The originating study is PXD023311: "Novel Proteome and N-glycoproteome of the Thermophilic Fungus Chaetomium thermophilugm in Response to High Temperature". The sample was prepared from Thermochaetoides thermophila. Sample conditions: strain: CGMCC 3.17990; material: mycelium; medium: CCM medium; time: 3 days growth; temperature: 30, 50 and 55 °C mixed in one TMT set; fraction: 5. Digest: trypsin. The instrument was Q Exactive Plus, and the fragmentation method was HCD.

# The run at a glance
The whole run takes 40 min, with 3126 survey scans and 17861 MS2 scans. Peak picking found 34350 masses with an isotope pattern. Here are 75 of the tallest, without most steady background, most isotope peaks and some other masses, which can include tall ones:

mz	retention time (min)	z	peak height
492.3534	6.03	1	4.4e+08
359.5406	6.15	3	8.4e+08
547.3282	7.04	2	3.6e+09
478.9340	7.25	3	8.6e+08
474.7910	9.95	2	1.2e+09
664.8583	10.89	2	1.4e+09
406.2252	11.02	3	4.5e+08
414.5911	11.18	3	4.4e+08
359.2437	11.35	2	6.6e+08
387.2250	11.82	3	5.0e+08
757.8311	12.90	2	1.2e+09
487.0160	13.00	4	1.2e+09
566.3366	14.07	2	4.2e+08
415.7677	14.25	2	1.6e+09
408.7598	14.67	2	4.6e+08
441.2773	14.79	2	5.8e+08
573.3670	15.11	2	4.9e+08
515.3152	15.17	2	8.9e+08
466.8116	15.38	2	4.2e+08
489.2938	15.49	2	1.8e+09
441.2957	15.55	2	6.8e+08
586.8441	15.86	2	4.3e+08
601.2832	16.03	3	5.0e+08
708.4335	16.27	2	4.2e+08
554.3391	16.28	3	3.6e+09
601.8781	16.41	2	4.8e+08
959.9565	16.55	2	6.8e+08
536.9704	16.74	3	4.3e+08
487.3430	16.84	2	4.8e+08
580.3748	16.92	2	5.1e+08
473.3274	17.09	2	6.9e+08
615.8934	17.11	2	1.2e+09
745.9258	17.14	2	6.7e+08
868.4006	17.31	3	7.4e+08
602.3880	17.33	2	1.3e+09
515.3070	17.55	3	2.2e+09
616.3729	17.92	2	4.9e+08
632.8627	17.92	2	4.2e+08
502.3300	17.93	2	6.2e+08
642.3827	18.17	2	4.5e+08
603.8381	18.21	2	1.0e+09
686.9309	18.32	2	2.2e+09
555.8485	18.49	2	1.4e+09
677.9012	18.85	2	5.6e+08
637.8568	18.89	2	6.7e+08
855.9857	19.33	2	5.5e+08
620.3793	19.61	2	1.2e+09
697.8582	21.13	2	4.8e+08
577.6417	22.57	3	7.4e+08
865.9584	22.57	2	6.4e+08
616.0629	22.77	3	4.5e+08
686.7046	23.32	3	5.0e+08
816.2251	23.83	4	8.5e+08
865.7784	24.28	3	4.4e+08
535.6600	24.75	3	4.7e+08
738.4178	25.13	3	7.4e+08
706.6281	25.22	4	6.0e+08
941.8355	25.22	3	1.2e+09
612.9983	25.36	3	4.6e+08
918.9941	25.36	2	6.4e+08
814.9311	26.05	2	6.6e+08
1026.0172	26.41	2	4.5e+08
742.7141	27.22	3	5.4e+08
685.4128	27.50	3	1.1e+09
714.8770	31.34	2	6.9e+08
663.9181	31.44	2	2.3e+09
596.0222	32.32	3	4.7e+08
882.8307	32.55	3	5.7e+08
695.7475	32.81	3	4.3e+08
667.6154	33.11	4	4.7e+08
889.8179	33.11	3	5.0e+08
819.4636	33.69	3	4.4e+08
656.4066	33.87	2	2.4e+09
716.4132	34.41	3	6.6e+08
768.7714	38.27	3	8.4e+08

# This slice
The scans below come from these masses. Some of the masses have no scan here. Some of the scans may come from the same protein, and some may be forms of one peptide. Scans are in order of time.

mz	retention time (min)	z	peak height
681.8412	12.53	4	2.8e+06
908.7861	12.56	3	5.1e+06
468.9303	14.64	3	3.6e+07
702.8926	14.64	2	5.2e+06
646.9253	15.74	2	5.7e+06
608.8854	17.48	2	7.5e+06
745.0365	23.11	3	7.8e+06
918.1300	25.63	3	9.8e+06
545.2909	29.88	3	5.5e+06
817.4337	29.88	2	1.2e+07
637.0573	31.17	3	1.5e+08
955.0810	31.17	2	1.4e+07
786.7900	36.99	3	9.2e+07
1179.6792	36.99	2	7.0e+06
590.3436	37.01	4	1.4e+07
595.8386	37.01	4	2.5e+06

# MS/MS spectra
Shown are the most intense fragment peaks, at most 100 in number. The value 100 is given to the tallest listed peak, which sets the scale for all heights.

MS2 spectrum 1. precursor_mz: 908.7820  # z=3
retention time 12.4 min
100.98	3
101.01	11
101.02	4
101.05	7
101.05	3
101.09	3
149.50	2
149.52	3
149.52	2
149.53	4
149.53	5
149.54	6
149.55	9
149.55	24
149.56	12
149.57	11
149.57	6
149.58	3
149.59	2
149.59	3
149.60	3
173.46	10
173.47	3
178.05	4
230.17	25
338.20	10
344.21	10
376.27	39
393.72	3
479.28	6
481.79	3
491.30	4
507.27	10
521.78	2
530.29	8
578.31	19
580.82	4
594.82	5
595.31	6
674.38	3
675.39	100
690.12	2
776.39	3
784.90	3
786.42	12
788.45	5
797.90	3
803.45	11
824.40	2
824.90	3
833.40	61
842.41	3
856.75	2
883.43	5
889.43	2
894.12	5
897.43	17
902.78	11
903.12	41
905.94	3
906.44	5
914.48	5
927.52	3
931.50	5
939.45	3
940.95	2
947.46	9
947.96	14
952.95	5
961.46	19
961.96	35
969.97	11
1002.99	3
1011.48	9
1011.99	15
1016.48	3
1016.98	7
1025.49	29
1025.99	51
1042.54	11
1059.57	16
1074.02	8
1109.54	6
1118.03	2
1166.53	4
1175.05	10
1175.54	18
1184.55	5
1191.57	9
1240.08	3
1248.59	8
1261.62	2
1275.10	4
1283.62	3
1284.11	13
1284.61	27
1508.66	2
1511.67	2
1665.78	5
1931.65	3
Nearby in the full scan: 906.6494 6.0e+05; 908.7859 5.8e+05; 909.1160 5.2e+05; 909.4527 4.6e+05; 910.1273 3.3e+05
Possible peptides:
#1 [+229.1629]-NYAPIRDETSSSDQQQPSDK[+229.1629] - 0.99
From: DNL-type domain-containing protein (CTHT_0072890, G0SHP5, Chaetomium thermophilum)
Peaks accounted for: y4 = 675.39, b13(2+) = 833.40, b16(2+)+i = 1025.99, precursor-17(3+) = 903.12, y1 = 376.27, b15(2+)+i = 961.96, b16(2+) = 1025.49, intact tag = 230.17, b15(2+) = 961.46, b3 = 578.31, b19(2+)+i = 1175.54, b14(2+) = 897.43, b7 = 1059.57, y5-17 = 786.42, precursor-18(3+) = 902.78, b7-17 = 1042.54, y5 = 803.45, b1 = 344.21, y4(2+) = 338.20, b19(2+) = 1175.05, b2 = 507.27, b7(2+) = 530.29, b17(2+) = 1074.02, b16-17(2+) = 1016.98, a2 = 479.28, b8(2+)+i = 595.31, y18(2+) = 1109.54, y6 = 931.50, b8(2+) = 594.82, y6-17 = 914.48, b13 = 1665.78, b5 = 788.45, b15-17(2+) = 952.95, y2 = 491.30, b19-17(2+) = 1166.53, b13-18(2+)+i = 824.90, b6-17 = 927.52, b16-18(2+) = 1016.48, b7-17(2+) = 521.78, y9 = 1261.62, b13-18(2+) = 824.40

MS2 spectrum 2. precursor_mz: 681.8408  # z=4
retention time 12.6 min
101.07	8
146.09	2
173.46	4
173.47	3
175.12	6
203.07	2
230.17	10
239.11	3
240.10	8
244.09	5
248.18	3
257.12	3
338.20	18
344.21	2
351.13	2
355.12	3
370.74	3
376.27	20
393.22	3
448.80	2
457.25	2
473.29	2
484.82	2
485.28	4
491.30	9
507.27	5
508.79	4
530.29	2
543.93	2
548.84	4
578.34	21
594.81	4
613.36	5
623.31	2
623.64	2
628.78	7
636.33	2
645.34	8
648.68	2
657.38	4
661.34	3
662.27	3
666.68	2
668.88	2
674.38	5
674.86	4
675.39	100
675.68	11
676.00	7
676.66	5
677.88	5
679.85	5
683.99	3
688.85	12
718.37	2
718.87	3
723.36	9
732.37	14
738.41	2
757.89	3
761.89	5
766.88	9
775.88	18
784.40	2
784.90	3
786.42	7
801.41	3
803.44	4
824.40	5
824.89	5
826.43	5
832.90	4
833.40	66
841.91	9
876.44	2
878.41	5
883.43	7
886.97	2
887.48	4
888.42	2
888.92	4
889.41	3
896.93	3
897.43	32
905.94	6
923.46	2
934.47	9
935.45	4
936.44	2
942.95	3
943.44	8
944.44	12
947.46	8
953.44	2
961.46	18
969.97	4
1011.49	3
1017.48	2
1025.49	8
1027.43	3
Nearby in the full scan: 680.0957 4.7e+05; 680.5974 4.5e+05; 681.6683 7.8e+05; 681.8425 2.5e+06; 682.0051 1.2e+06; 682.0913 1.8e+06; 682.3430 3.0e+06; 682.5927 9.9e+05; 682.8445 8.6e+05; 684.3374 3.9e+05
Same neutral mass as scan 1, in a different charge state and at about the same time. Shared peaks include that scan's b14(2+), b15(2+), b16(2+), y1, y2, y4, y4(2+) and y5.
Possible peptides:
#1 [+229.1629]-NYAPIRDETSSSDQQQPSDK[+229.1629] - 0.99
From: DNL-type domain-containing protein (CTHT_0072890, G0SHP5, Chaetomium thermophilum)
Peaks accounted for: y4 = 675.39, b13(2+) = 833.40, b14(2+) = 897.43, y3 = 578.34, y1 = 376.27, b12(2+) = 775.88, y4(2+) = 338.20, b15(2+) = 961.46, b11(2+) = 732.37, b10(2+) = 688.85, intact tag = 230.17, y2 = 491.30, b12-18(2+) = 766.88, b11-18(2+) = 723.36, Imm-Q = 101.07, b9(2+) = 645.34, b16(2+) = 1025.49, y5-17 = 786.42, int DQ = 244.09, b13-18(2+) = 824.40, b2 = 507.27, b10-18(2+) = 679.85, b13-17(2+) = 824.89, b8(2+) = 594.81, y5 = 803.44, y4-18 = 657.38, b14-17(2+) = 888.92, y16(3+) = 683.99, int QQ = 257.12, y5-18(2+) = 393.22, b7(2+) = 530.29, b14-18(2+) = 888.42, int SD = 203.07, b1 = 344.21, b9-18(2+) = 636.33, y2-18 = 473.29, y6-18(2+) = 457.25

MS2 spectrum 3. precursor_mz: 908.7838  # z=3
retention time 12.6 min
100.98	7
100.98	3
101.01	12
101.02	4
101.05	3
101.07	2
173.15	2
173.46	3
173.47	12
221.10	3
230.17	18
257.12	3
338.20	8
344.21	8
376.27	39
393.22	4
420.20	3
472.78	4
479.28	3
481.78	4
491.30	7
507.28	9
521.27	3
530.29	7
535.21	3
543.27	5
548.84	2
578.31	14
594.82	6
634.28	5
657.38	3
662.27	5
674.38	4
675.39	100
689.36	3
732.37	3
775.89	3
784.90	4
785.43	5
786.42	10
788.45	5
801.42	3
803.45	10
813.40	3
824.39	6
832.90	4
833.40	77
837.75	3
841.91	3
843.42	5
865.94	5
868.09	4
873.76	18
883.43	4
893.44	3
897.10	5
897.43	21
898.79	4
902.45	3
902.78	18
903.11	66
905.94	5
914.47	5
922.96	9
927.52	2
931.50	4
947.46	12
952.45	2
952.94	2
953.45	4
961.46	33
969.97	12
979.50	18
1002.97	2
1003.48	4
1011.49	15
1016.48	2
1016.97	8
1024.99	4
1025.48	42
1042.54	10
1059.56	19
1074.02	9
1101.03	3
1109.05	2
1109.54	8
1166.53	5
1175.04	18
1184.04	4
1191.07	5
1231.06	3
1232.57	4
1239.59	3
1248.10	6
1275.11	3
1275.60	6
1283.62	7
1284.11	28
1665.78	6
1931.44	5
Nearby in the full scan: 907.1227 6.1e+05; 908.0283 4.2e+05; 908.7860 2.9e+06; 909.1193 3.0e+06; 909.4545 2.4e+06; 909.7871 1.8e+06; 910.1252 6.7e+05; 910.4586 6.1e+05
Same neutral mass as scan 2, at another charge and at about the same time. Recurring here: scan 2's b14(2+), b15(2+), b16(2+), y1, y2, y4, y4(2+) and y5.
Possible peptides:
#1 [+229.1629]-NYAPIRDETSSSDQQQPSDK[+229.1629] - 0.99
From: DNL-type domain-containing protein (CTHT_0072890, G0SHP5, Chaetomium thermophilum)
Peaks accounted for: y4 = 675.39, b13(2+) = 833.40, precursor-17(3+) = 903.11, b16(2+) = 1025.48, y1 = 376.27, b15(2+) = 961.46, b14(2+) = 897.43, b19(2+) = 1175.04, intact tag = 230.17, precursor-18(3+) = 902.78, b3 = 578.31, y5-17 = 786.42, y5 = 803.45, b2 = 507.28, b17(2+) = 1074.02, y18(2+) = 1109.54, y4(2+) = 338.20, b1 = 344.21, b16-17(2+) = 1016.97, b7(2+) = 530.29, y2 = 491.30, b8(2+) = 594.82, b13 = 1665.78, b13-18(2+) = 824.39, y5-18 = 785.43, b19-17(2+) = 1166.53, y19(2+) = 1191.07, b5 = 788.45, y6-17 = 914.47, y6 = 931.50, y5-18(2+) = 393.22, b6(2+) = 472.78, a2 = 479.28, y18-17(2+) = 1101.03, b11(2+) = 732.37, y4-18 = 657.38, int QQ = 257.12, b6-17 = 927.52, b15-17(2+) = 952.94, b16-18(2+) = 1016.48, b15-18(2+) = 952.45, Imm-Q = 101.07

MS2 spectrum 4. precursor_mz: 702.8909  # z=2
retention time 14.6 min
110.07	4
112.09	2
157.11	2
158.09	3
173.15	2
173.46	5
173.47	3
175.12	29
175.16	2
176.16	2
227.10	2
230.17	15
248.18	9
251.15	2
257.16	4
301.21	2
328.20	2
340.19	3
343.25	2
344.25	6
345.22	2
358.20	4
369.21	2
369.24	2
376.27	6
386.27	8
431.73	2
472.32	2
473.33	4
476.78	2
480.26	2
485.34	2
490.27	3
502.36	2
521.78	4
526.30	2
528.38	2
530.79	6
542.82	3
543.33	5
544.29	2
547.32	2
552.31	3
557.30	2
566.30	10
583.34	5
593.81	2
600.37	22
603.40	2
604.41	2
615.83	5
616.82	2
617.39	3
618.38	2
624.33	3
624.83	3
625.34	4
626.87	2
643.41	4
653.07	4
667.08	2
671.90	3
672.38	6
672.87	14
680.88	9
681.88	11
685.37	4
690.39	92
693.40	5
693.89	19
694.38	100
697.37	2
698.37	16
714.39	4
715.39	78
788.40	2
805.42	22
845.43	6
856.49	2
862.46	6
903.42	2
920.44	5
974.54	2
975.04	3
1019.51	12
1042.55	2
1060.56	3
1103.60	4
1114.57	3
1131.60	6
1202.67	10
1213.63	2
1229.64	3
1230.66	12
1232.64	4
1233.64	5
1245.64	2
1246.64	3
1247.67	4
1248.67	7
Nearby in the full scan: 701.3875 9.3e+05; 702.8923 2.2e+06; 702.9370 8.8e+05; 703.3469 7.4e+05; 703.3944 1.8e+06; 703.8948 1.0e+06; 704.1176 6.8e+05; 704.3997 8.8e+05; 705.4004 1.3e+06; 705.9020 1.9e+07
Possible peptides:
#1 [+229.1629]-RVN[+0.9840]DFPTAVR - 0.99
From: Cytochrome c oxidase subunit 6, mitochondrial (CTHT_0028390, G0S7J7, Chaetomium thermophilum)
Peaks accounted for: precursor-17(2+) = 694.38, y6 = 690.39, b4 = 715.39, y1 = 175.12, y7 = 805.42, b3 = 600.37, precursor-18(2+) = 693.89, b4-17 = 698.37, intact tag = 230.17, b9 = 1230.66, y9 = 1019.51, b8(2+) = 566.30, a9 = 1202.67, b1 = 386.27, b8 = 1131.60, b5 = 862.46, y6-18 = 672.38, b5-17 = 845.43, b7(2+) = 530.79, b9(2+) = 615.83, y5 = 543.33, b3-17 = 583.34, y8 = 920.44, b7-18(2+) = 521.78, a8 = 1103.60, y2-17 = 257.16, b8-17 = 1114.57, y1-17 = 158.09, b7 = 1060.56, b5(2+) = 431.73, b9-17 = 1213.63, b6(2+) = 480.26, y8-17 = 903.42, int PTAV = 369.21, Imm-R-17 = 112.09, b8-18(2+) = 557.30, y3-17 = 328.20, y1-18 = 157.11, y5-17 = 526.30, y3 = 345.22, b7-18 = 1042.55, b2 = 485.34

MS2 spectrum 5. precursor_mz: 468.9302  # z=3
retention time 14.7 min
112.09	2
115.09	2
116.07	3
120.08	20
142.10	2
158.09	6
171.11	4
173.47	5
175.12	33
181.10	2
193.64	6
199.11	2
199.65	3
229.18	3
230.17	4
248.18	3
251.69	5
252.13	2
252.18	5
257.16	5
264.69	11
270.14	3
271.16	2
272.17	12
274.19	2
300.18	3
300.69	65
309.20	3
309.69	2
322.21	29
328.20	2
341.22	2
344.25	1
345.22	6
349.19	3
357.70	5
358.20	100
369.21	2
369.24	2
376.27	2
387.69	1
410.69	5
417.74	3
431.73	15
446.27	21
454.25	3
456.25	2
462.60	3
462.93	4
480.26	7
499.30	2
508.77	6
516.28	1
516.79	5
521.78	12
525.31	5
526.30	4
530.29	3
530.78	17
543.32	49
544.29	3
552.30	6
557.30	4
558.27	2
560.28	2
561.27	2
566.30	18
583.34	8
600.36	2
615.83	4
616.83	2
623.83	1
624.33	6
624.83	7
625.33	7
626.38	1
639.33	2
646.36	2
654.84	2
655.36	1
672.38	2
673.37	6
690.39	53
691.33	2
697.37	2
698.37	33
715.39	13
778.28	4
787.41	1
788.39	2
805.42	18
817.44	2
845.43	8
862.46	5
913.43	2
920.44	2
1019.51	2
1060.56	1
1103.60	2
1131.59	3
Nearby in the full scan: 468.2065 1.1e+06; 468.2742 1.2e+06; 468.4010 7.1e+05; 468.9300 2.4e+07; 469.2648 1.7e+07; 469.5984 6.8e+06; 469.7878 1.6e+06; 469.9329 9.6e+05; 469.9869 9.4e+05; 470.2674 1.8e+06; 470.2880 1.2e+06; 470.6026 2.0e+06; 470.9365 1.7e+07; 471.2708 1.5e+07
The same neutral mass as scan 4, in a different charge state and at about the same time. Recurring here: that scan's b9(2+), y1, y3, y5, y6, y7, y8 and y9.
Possible peptides:
#1 [+229.1629]-RVN[+0.9840]DFPTAVR - 0.99
From: Cytochrome c oxidase subunit 6, mitochondrial (CTHT_0028390, G0S7J7, Chaetomium thermophilum)
Peaks accounted for: b4(2+) = 358.20, b3(2+) = 300.69, y6 = 690.39, y5 = 543.32, b4-17 = 698.37, y1 = 175.12, y4 = 446.27, Imm-F = 120.08, y7 = 805.42, b8(2+) = 566.30, b7(2+) = 530.78, b5(2+) = 431.73, b4 = 715.39, y5(2+) = 272.17, b7-18(2+) = 521.78, b5-17 = 845.43, b3-17 = 583.34, b6(2+) = 480.26, y3 = 345.22, y1-17 = 158.09, b1(2+) = 193.64, y6-17 = 673.37, b5 = 862.46, y5-18 = 525.31, y2-17 = 257.16, y5-17 = 526.30, b9(2+) = 615.83, precursor-18(3+) = 462.93, intact tag = 230.17, b8-18(2+) = 557.30, int AV = 171.11, b4-18(2+) = 349.19, int PTA = 270.14, b8 = 1131.59, int PTA-18 = 252.13, int PT = 199.11, y6-18 = 672.38, y2 = 274.19, y3-17 = 328.20, Imm-R-17 = 112.09, y8 = 920.44, int PT-18 = 181.10, int PTAV = 369.21, y7-17 = 788.39, y9 = 1019.51, b3 = 600.36, a8 = 1103.60, b7 = 1060.56, y7-18 = 787.41

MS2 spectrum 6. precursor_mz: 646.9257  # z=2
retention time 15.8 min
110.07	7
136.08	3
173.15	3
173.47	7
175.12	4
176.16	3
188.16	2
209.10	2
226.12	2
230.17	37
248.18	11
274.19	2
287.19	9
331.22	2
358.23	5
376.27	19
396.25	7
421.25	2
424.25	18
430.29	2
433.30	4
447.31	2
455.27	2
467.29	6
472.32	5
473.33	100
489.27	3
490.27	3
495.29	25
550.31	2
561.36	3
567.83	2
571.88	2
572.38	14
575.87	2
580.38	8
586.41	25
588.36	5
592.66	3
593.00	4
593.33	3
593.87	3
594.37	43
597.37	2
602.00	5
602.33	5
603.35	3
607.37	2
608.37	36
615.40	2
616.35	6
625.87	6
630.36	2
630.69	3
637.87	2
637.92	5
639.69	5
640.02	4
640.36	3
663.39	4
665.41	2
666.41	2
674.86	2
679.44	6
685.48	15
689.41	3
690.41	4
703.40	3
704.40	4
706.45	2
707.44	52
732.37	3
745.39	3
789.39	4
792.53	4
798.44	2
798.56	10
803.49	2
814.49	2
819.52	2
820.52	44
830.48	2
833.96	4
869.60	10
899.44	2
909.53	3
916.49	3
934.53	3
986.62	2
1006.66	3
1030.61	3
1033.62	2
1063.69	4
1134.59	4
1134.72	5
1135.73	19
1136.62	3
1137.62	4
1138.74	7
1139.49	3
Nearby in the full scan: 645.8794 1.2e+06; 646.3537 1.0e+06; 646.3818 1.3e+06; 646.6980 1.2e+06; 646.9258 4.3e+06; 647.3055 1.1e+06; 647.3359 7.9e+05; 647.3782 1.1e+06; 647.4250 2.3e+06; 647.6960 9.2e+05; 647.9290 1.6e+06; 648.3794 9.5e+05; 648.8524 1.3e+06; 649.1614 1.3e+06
Possible peptides:
#1 [+229.1629]-GHALVIPK[+229.1629] - 0.99
From: Adenosine 5'-monophosphoramidase HNT1 (CTHT_0017560, G0S2K6, Chaetomium thermophilum)
Peaks accounted for: y2 = 473.33, b5 = 707.44, b6 = 820.52, intact tag = 230.17, b4 = 608.37, y3 = 586.41, b3 = 495.29, y1 = 376.27, b2 = 424.25, y4 = 685.48, y5 = 798.56, y6 = 869.60, b1 = 287.19, a4 = 580.38, a2 = 396.25, Imm-H = 110.07, a5 = 679.44, a3 = 467.29, precursor-18(2+) = 637.92, a6 = 792.53, y7 = 1006.66, int HA = 209.10, int HALV = 421.25

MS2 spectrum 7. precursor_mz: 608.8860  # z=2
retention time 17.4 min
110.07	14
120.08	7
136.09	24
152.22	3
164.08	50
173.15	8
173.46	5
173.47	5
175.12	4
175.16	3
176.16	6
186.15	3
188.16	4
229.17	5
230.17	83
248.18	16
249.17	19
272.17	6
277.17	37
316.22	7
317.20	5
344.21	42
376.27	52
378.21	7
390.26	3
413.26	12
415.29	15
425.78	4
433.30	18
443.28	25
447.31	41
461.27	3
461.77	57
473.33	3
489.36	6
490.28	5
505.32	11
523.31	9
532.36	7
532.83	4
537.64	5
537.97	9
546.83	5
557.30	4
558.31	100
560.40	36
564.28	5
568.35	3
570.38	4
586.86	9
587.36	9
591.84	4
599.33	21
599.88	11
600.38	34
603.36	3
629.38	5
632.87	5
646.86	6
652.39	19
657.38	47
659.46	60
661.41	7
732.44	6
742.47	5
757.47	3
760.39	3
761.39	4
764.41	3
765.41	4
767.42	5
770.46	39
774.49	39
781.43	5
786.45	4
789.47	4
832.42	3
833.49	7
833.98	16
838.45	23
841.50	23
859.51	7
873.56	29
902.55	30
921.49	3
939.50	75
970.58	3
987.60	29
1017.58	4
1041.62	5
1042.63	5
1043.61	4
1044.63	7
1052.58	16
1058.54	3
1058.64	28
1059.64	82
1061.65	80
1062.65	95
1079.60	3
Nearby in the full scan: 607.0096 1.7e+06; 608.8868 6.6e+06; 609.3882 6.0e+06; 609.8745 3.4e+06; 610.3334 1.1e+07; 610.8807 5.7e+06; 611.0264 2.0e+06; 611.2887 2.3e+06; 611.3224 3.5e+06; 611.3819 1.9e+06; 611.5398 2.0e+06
Possible peptides:
#1 [+229.1629]-NVDVIAK[+229.1629] - 0.99
From: mRNA decay factor PAT1 domain-containing protein (CTHT_0037140, G0S7Q2, Chaetomium thermophilum)
Peaks accounted for: b3 = 558.31, intact tag = 230.17, y4 = 659.46, y1 = 376.27, b4 = 657.38, b1 = 344.21, y2 = 447.31, y5 = 774.49, b5 = 770.46, y3 = 560.40, precursor-17(2+) = 600.38, y6 = 873.56, b2 = 443.28, b6 = 841.50, a2 = 415.29, precursor-18(2+) = 599.88, a1 = 316.22, a5 = 742.47, a4 = 629.38, y5-17 = 757.47

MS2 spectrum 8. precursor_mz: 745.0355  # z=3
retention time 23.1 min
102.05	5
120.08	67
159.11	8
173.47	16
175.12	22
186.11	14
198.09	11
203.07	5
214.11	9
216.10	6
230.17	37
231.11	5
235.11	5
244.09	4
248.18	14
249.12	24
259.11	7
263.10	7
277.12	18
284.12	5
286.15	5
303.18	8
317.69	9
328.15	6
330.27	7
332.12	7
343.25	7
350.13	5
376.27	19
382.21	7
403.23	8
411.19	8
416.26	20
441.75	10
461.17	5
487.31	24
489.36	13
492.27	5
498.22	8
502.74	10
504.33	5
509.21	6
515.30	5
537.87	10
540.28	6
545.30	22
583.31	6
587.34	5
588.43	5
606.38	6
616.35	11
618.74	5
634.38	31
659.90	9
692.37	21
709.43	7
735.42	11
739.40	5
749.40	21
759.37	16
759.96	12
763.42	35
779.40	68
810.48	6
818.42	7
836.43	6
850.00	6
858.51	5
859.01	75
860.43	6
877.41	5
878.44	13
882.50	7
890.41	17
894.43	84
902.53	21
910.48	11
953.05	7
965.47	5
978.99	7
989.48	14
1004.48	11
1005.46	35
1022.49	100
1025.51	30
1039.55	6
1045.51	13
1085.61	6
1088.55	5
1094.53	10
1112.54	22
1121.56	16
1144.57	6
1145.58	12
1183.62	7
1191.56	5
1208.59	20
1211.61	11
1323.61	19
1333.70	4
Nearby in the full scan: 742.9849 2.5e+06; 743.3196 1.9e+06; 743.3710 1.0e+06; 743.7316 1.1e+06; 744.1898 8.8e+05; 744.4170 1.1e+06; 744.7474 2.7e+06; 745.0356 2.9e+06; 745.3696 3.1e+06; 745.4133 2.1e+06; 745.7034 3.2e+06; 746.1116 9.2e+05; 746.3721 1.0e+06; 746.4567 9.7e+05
Possible peptides:
#1 FEK[+229.1629]EFDSVQDSFELQR - 0.99
From: Cytochrome c oxidase subunit 6, mitochondrial (CTHT_0028390, G0S7J7, Chaetomium thermophilum)
Peaks accounted for: y8 = 1022.49, y7 = 894.43, y6 = 779.40, Imm-F = 120.08, intact tag = 230.17, b4 = 763.42, y8-17 = 1005.46, b3 = 634.38, b6 = 1025.51, a2 = 249.12, int EK[+229.1629] = 487.31, y4 = 545.30, y1 = 175.12, b7 = 1112.54, y5 = 692.37, int K[+229.1629]EFD = 749.40, y3 = 416.26, y10 = 1208.59, y11 = 1323.61, b2 = 277.12, y9 = 1121.56, a4 = 735.42, y8-18 = 1004.48, b5 = 910.48, b8 = 1211.61, int EK[+229.1629]E = 616.35, y8-18(2+) = 502.74, b7-18 = 1094.53, b3(2+) = 317.69, y2 = 303.18, int FD = 263.10, b2-18 = 259.11, a8 = 1183.62, b4(2+) = 382.21, int FDS-18 = 332.12, y14(2+) = 978.99, int QD-28 = 216.10, a3 = 606.38, y2-17 = 286.15, int SF = 235.11, y7-17 = 877.41, int FDS = 350.13, int DS = 203.07, y10-17 = 1191.56, Imm-E = 102.05, int QD = 244.09

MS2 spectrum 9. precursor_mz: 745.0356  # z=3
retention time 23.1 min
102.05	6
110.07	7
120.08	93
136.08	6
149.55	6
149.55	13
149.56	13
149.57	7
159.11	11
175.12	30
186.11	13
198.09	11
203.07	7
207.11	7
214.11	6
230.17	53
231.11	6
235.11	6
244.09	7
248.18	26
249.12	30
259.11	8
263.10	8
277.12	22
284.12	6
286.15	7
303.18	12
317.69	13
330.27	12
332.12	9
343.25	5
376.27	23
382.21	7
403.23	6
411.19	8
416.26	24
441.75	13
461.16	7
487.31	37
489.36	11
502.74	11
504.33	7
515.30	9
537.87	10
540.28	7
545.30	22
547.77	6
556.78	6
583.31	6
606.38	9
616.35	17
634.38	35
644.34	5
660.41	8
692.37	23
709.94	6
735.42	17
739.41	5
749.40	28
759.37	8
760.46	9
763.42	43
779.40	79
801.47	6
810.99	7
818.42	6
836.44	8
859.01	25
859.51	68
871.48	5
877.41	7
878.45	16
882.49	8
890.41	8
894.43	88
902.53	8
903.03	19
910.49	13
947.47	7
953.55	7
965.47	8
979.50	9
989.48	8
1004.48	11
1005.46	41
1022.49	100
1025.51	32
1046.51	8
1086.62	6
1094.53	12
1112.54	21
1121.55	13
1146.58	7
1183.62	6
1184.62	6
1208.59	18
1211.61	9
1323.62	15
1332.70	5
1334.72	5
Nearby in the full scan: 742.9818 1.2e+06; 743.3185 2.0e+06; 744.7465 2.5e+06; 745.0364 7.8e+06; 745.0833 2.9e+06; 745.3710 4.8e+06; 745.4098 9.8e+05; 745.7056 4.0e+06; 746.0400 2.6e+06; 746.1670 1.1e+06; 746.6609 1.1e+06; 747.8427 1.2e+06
Same precursor as scan 8 and at about the same time. Shared peaks include that scan's y4, y5, y6, y7, y8, y9, y10 and y11.
Possible peptides:
#1 FEK[+229.1629]EFDSVQDSFELQR - 0.99
From: Cytochrome c oxidase subunit 6, mitochondrial (CTHT_0028390, G0S7J7, Chaetomium thermophilum)
Peaks accounted for: y8 = 1022.49, Imm-F = 120.08, y7 = 894.43, y6 = 779.40, intact tag = 230.17, b4 = 763.42, y8-17 = 1005.46, int EK[+229.1629] = 487.31, b3 = 634.38, b6 = 1025.51, a2 = 249.12, y1 = 175.12, int K[+229.1629]EFD = 749.40, y3 = 416.26, y5 = 692.37, b2 = 277.12, y4 = 545.30, b7 = 1112.54, y10 = 1208.59, int EK[+229.1629]E = 616.35, a4 = 735.42, y11 = 1323.62, b5 = 910.49, y9 = 1121.55, b3(2+) = 317.69, y2 = 303.18, b7-18 = 1094.53, y8-18(2+) = 502.74, y8-18 = 1004.48, b8 = 1211.61, a3 = 606.38, int FD = 263.10, a5 = 882.49, b2-18 = 259.11, y2-17 = 286.15, int QD = 244.09, int SF-28 = 207.11, b4(2+) = 382.21, int DS = 203.07, y7-17 = 877.41, int SF = 235.11, a8+i = 1184.62, Imm-E = 102.05, a8 = 1183.62, b7(2+) = 556.78, b7-18(2+) = 547.77

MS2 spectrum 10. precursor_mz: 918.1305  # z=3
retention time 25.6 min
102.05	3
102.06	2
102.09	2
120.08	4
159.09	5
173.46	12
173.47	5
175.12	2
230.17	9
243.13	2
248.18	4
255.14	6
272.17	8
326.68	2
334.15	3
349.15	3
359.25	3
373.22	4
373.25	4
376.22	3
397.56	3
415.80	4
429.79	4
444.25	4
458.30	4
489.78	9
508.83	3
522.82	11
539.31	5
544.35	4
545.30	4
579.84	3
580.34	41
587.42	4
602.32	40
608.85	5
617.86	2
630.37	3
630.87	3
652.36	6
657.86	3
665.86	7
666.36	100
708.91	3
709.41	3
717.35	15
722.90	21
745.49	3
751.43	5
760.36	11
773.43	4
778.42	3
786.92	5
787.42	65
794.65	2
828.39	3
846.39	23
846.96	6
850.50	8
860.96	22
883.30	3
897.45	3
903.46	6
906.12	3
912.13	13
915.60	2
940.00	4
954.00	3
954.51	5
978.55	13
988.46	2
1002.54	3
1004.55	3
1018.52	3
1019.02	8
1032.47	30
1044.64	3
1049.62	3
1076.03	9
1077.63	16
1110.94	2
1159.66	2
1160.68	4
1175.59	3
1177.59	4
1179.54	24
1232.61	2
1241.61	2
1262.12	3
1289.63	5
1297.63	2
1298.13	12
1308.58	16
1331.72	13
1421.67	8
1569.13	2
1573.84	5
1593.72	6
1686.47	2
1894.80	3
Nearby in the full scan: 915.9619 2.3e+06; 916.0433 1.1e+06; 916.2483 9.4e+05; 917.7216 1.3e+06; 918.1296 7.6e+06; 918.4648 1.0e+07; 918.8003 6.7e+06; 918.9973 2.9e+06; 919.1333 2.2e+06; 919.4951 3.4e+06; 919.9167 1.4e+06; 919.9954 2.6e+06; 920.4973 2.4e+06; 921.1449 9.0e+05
Possible peptides:
#1 [+229.1629]-K[+229.1629]GTLGEDGDIEFWEDGTATPR - 0.99
From: DNL-type domain-containing protein (CTHT_0072890, G0SHP5, Chaetomium thermophilum)
Peaks accounted for: b9(2+) = 666.36, b11(2+) = 787.42, b7(2+) = 580.34, y6 = 602.32, y9 = 1032.47, y10 = 1179.54, y8 = 846.39, b12(2+) = 860.96, b10(2+) = 722.90, y11 = 1308.58, y7 = 717.35, precursor-18(3+) = 912.13, b9 = 1331.72, b6(2+) = 522.82, b15(2+) = 1076.03, intact tag = 230.17, y12 = 1421.67, b14(2+)+i = 1019.02, y2 = 272.17, y14 = 1593.72, y2-17 = 255.14, b13(2+)+i = 954.51, Imm-W = 159.09, b8(2+) = 608.85, b20(2+) = 1289.63, b11 = 1573.84, b5(2+) = 458.30, Imm-F = 120.08, y4 = 444.25, y3 = 373.22, y5 = 545.30, b3(2+) = 373.25, b4(2+) = 429.79, b1 = 587.42, b14(2+) = 1018.52, y8-18 = 828.39, int FW = 334.15, y17 = 1894.80, b6 = 1044.64, b11-18(2+) = 778.42, b13(2+) = 954.00, b3 = 745.49, Imm-E = 102.06, b7 = 1159.66, int IE = 243.13, y1 = 175.12, b5 = 915.60
Likely co-fragmented peptide: [+229.1629]-VDAHVVQVPLSNC[+57.0215]GL/2 at m/z 918.99, with y3 = 349.15, b4 = 652.36, b5 = 751.43, y7 = 760.36, b6 = 850.50, b7 = 978.55, b8 = 1077.63

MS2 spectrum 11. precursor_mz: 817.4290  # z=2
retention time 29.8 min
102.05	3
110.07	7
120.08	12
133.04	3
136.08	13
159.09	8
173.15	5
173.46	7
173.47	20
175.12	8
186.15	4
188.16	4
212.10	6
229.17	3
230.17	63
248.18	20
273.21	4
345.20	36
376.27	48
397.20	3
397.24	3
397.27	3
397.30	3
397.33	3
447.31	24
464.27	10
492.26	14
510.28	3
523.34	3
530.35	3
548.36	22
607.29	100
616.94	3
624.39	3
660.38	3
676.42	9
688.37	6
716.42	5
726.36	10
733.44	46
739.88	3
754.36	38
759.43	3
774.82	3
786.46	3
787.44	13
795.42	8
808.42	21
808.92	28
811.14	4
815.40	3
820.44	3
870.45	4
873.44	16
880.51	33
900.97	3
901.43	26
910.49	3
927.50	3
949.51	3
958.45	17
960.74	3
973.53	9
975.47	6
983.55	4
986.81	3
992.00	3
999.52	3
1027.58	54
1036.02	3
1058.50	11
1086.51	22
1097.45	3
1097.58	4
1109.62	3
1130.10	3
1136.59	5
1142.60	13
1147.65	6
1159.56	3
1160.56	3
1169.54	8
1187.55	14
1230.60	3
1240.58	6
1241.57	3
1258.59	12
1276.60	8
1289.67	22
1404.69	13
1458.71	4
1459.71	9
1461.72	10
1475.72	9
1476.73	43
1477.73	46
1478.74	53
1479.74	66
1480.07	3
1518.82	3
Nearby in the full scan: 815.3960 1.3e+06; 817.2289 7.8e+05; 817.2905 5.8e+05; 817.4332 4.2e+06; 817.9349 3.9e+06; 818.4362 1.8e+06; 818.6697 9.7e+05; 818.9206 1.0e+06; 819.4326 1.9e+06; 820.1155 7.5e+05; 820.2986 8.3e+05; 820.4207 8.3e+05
Possible peptides:
#1 [+229.1629]-DFDFFGQTAK[+229.1629] - 0.90
From: mRNA decay factor PAT1 domain-containing protein (CTHT_0037140, G0S7Q2, Chaetomium thermophilum)
Peaks accounted for: b3 = 607.29, intact tag = 230.17, y7 = 1027.58, y1 = 376.27, y5 = 733.44, b4 = 754.36, b1 = 345.20, y6 = 880.51, precursor-17(2+) = 808.92, b5 = 901.43, y2 = 447.31, y3 = 548.36, b7 = 1086.51, y9 = 1289.67, precursor-18(2+) = 808.42, b6 = 958.45, a5 = 873.44, b2 = 492.26, b8 = 1187.55, y8 = 1142.60, Imm-F = 120.08, b9 = 1258.59, a7 = 1058.50, a2 = 464.27, a4 = 726.36, y4 = 676.42, b8-18 = 1169.54, b9-18 = 1240.58, y3-18 = 530.35, a8+i = 1160.56, b9-17 = 1241.57, a8 = 1159.56, a9 = 1230.60

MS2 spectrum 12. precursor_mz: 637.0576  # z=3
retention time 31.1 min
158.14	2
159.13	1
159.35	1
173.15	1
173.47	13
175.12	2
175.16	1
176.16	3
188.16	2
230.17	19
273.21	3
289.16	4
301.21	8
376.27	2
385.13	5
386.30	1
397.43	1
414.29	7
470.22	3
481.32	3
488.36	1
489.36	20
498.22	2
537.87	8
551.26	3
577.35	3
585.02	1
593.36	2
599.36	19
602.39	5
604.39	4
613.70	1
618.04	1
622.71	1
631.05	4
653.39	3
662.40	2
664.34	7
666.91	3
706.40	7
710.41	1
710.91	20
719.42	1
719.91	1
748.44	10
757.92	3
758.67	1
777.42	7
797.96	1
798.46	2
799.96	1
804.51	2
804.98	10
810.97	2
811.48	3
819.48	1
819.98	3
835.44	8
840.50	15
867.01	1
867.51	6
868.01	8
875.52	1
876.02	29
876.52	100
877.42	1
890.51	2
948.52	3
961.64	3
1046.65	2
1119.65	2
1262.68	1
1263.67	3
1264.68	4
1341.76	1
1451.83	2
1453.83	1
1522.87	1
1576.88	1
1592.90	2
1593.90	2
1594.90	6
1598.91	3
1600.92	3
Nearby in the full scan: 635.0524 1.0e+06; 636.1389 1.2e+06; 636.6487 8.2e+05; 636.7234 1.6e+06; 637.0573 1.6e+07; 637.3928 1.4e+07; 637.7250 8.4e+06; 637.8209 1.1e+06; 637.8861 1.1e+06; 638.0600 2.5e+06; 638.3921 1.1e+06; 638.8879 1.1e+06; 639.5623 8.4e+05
Possible peptides:
#1 [+229.1629]-ALYEEIK[+229.1629]DK[+229.1629]L - 0.99
From: Adenosine 5'-monophosphoramidase HNT1 (CTHT_0017560, G0S2K6, Chaetomium thermophilum)
Peaks accounted for: b8(2+) = 710.91, y2 = 489.36, intact tag = 230.17, y9(2+) = 804.98, y8(2+) = 748.44, y5(2+) = 537.87, b5 = 835.44, b1 = 301.21, b2 = 414.29, b4 = 706.40, y6(2+) = 602.39, precursor-18(3+) = 631.05, y3 = 604.39, y7(2+) = 666.91, b3 = 577.35, b7(2+) = 653.39, y4(2+) = 481.32, b6 = 948.52, a1 = 273.21, y4 = 961.64, a2 = 386.30

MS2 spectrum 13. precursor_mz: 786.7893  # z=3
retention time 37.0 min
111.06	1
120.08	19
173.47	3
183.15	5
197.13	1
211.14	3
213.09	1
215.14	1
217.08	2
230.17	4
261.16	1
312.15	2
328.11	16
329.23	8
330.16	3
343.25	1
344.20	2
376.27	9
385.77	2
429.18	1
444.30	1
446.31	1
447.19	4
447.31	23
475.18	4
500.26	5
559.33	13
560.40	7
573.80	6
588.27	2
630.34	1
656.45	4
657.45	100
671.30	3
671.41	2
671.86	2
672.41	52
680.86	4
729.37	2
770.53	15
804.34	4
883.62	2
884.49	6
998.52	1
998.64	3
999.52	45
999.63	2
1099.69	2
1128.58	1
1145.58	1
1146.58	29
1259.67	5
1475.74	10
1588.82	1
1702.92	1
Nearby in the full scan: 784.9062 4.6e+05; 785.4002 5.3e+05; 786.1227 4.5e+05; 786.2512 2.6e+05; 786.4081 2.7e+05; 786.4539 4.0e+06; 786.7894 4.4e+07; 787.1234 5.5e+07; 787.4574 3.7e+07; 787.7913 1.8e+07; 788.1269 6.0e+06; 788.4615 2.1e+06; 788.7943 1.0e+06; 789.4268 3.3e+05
Possible peptides:
#1 [+229.1629]-LTDIPDDFLTDILPIAK[+229.1629] - 0.99
From: Adenosine 5'-monophosphoramidase HNT1 (CTHT_0017560, G0S2K6, Chaetomium thermophilum)
Peaks accounted for: y4 = 657.45, b4 = 672.41, b7 = 999.52, b8 = 1146.58, y2 = 447.31, Imm-F = 120.08, int PDD = 328.11, y5 = 770.53, b3 = 559.33, b11 = 1475.74, y1 = 376.27, y4(2+) = 329.23, y3 = 560.40, b6 = 884.49, int IP-28 = 183.15, b9 = 1259.67, intact tag = 230.17, int PDDF = 475.18, int TDI = 330.16, int IP = 211.14, y7 = 998.64, int TDI-18 = 312.15, y8 = 1099.69, y6 = 883.62, int TD = 217.08, int PDDFL = 588.27, y5(2+) = 385.77, int PD = 213.09, b12 = 1588.82, b8-18 = 1128.58, int LT-18 = 197.13, int FL = 261.16, b1 = 343.25, int LT = 215.14, b2 = 444.30

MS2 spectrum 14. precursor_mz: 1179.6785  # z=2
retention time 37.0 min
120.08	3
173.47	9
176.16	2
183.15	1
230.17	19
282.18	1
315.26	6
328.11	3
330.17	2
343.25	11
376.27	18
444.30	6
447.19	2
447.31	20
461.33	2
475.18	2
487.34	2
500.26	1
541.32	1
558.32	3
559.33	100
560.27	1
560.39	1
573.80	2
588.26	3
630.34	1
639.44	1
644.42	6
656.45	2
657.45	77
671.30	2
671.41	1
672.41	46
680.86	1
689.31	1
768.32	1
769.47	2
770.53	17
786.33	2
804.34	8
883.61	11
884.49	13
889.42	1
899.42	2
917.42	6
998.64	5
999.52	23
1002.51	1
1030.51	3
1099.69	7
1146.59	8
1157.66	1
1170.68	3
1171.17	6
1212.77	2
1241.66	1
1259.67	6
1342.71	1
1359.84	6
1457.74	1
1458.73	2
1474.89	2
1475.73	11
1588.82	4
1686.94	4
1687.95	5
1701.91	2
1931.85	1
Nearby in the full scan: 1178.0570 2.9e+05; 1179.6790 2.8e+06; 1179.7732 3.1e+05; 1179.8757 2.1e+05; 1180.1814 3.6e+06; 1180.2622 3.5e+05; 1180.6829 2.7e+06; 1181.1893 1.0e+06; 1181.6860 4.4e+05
Same neutral mass as scan 13, in a different charge state and at about the same time. Shared peaks include that scan's y1, y2, y3, y4, y5, y6, y7 and y8.
Possible peptides:
#1 [+229.1629]-LTDIPDDFLTDILPIAK[+229.1629] - 0.99
From: Adenosine 5'-monophosphoramidase HNT1 (CTHT_0017560, G0S2K6, Chaetomium thermophilum)
Peaks accounted for: b3 = 559.33, y4 = 657.45, b4 = 672.41, b7 = 999.52, y2 = 447.31, intact tag = 230.17, y1 = 376.27, y5 = 770.53, b6 = 884.49, y6 = 883.61, b1 = 343.25, b8 = 1146.59, y8 = 1099.69, precursor-17(2+) = 1171.17, a4 = 644.42, b9 = 1259.67, y10 = 1359.84, b2 = 444.30, a1 = 315.26, y7 = 998.64, y13+i = 1687.95, b12 = 1588.82, y13 = 1686.94, int PDD = 328.11, precursor-18(2+) = 1170.68, int PDDFL = 588.26, Imm-F = 120.08, y9 = 1212.77, b13 = 1701.91, b5 = 769.47, int PDDF = 475.18, int TDI = 330.17, y3 = 560.39, int PDDFLT = 689.31, b10-18 = 1342.71, int PIA = 282.18, y4-18 = 639.44, b11-18 = 1457.74, b9-18 = 1241.66, b3-18 = 541.32

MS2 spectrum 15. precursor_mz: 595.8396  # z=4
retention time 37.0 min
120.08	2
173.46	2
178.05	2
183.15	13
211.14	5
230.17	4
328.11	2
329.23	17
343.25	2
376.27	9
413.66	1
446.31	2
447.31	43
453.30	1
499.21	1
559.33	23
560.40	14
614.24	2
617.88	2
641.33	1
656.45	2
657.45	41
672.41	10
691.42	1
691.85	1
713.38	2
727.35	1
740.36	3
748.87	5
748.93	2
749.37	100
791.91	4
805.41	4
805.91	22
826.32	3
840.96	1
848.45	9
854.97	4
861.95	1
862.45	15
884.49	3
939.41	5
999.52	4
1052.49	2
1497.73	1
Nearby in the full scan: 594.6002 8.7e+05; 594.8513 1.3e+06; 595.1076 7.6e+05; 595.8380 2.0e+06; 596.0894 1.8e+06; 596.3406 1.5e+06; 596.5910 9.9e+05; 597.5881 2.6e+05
Possible peptides: none found

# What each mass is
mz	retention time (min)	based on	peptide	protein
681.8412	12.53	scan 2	[+229.1629]-NYAPIRDETSSSDQQQPSDK[+229.1629]	DNL-type domain-containing protein (G0SHP5)
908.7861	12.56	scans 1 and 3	[+229.1629]-NYAPIRDETSSSDQQQPSDK[+229.1629]	DNL-type domain-containing protein (G0SHP5)
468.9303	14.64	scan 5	[+229.1629]-RVN[+0.9840]DFPTAVR	Cytochrome c oxidase subunit 6, mitochondrial (G0S7J7)
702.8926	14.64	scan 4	[+229.1629]-RVN[+0.9840]DFPTAVR	Cytochrome c oxidase subunit 6, mitochondrial (G0S7J7)
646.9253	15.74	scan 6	[+229.1629]-GHALVIPK[+229.1629]	Adenosine 5'-monophosphoramidase HNT1 (G0S2K6)
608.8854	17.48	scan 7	[+229.1629]-NVDVIAK[+229.1629]	mRNA decay factor PAT1 domain-containing protein (G0S7Q2)
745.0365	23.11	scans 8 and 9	FEK[+229.1629]EFDSVQDSFELQR	Cytochrome c oxidase subunit 6, mitochondrial (G0S7J7)
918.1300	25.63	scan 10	[+229.1629]-K[+229.1629]GTLGEDGDIEFWEDGTATPR	DNL-type domain-containing protein (G0SHP5)
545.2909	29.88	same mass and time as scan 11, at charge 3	[+229.1629]-DFDFFGQTAK[+229.1629]	mRNA decay factor PAT1 domain-containing protein (G0S7Q2)
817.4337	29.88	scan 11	[+229.1629]-DFDFFGQTAK[+229.1629]	mRNA decay factor PAT1 domain-containing protein (G0S7Q2)
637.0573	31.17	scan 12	[+229.1629]-ALYEEIK[+229.1629]DK[+229.1629]L	Adenosine 5'-monophosphoramidase HNT1 (G0S2K6)
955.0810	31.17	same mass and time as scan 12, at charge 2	[+229.1629]-ALYEEIK[+229.1629]DK[+229.1629]L	Adenosine 5'-monophosphoramidase HNT1 (G0S2K6)
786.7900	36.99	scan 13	[+229.1629]-LTDIPDDFLTDILPIAK[+229.1629]	Adenosine 5'-monophosphoramidase HNT1 (G0S2K6)
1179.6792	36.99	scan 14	[+229.1629]-LTDIPDDFLTDILPIAK[+229.1629]	Adenosine 5'-monophosphoramidase HNT1 (G0S2K6)
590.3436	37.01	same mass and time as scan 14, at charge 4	[+229.1629]-LTDIPDDFLTDILPIAK[+229.1629]	Adenosine 5'-monophosphoramidase HNT1 (G0S2K6)
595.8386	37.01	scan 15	unassigned	-

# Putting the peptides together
- Scans 1, 2, 3 and 10: 2 peptides of DNL-type domain-containing protein (CTHT_0072890, G0SHP5, Chaetomium thermophilum). These scans cover residues 60-79 and 162-182 of its 219 residues.
- Scans 4, 5, 8 and 9: 2 peptides of Cytochrome c oxidase subunit 6, mitochondrial (CTHT_0028390, G0S7J7, Chaetomium thermophilum). These scans cover residues 61-76 and 102-111 of its 154 residues.
- Scans 6, 12, 13 and 14: 3 peptides of Adenosine 5'-monophosphoramidase HNT1 (CTHT_0017560, G0S2K6, Chaetomium thermophilum). These scans cover residues 40-47, 53-69 and 127-136 of its 136 residues.
- Scans 7 and 11: 2 peptides of mRNA decay factor PAT1 domain-containing protein (CTHT_0037140, G0S7Q2, Chaetomium thermophilum). These scans cover residues 71-80 and 714-720 of its 847 residues.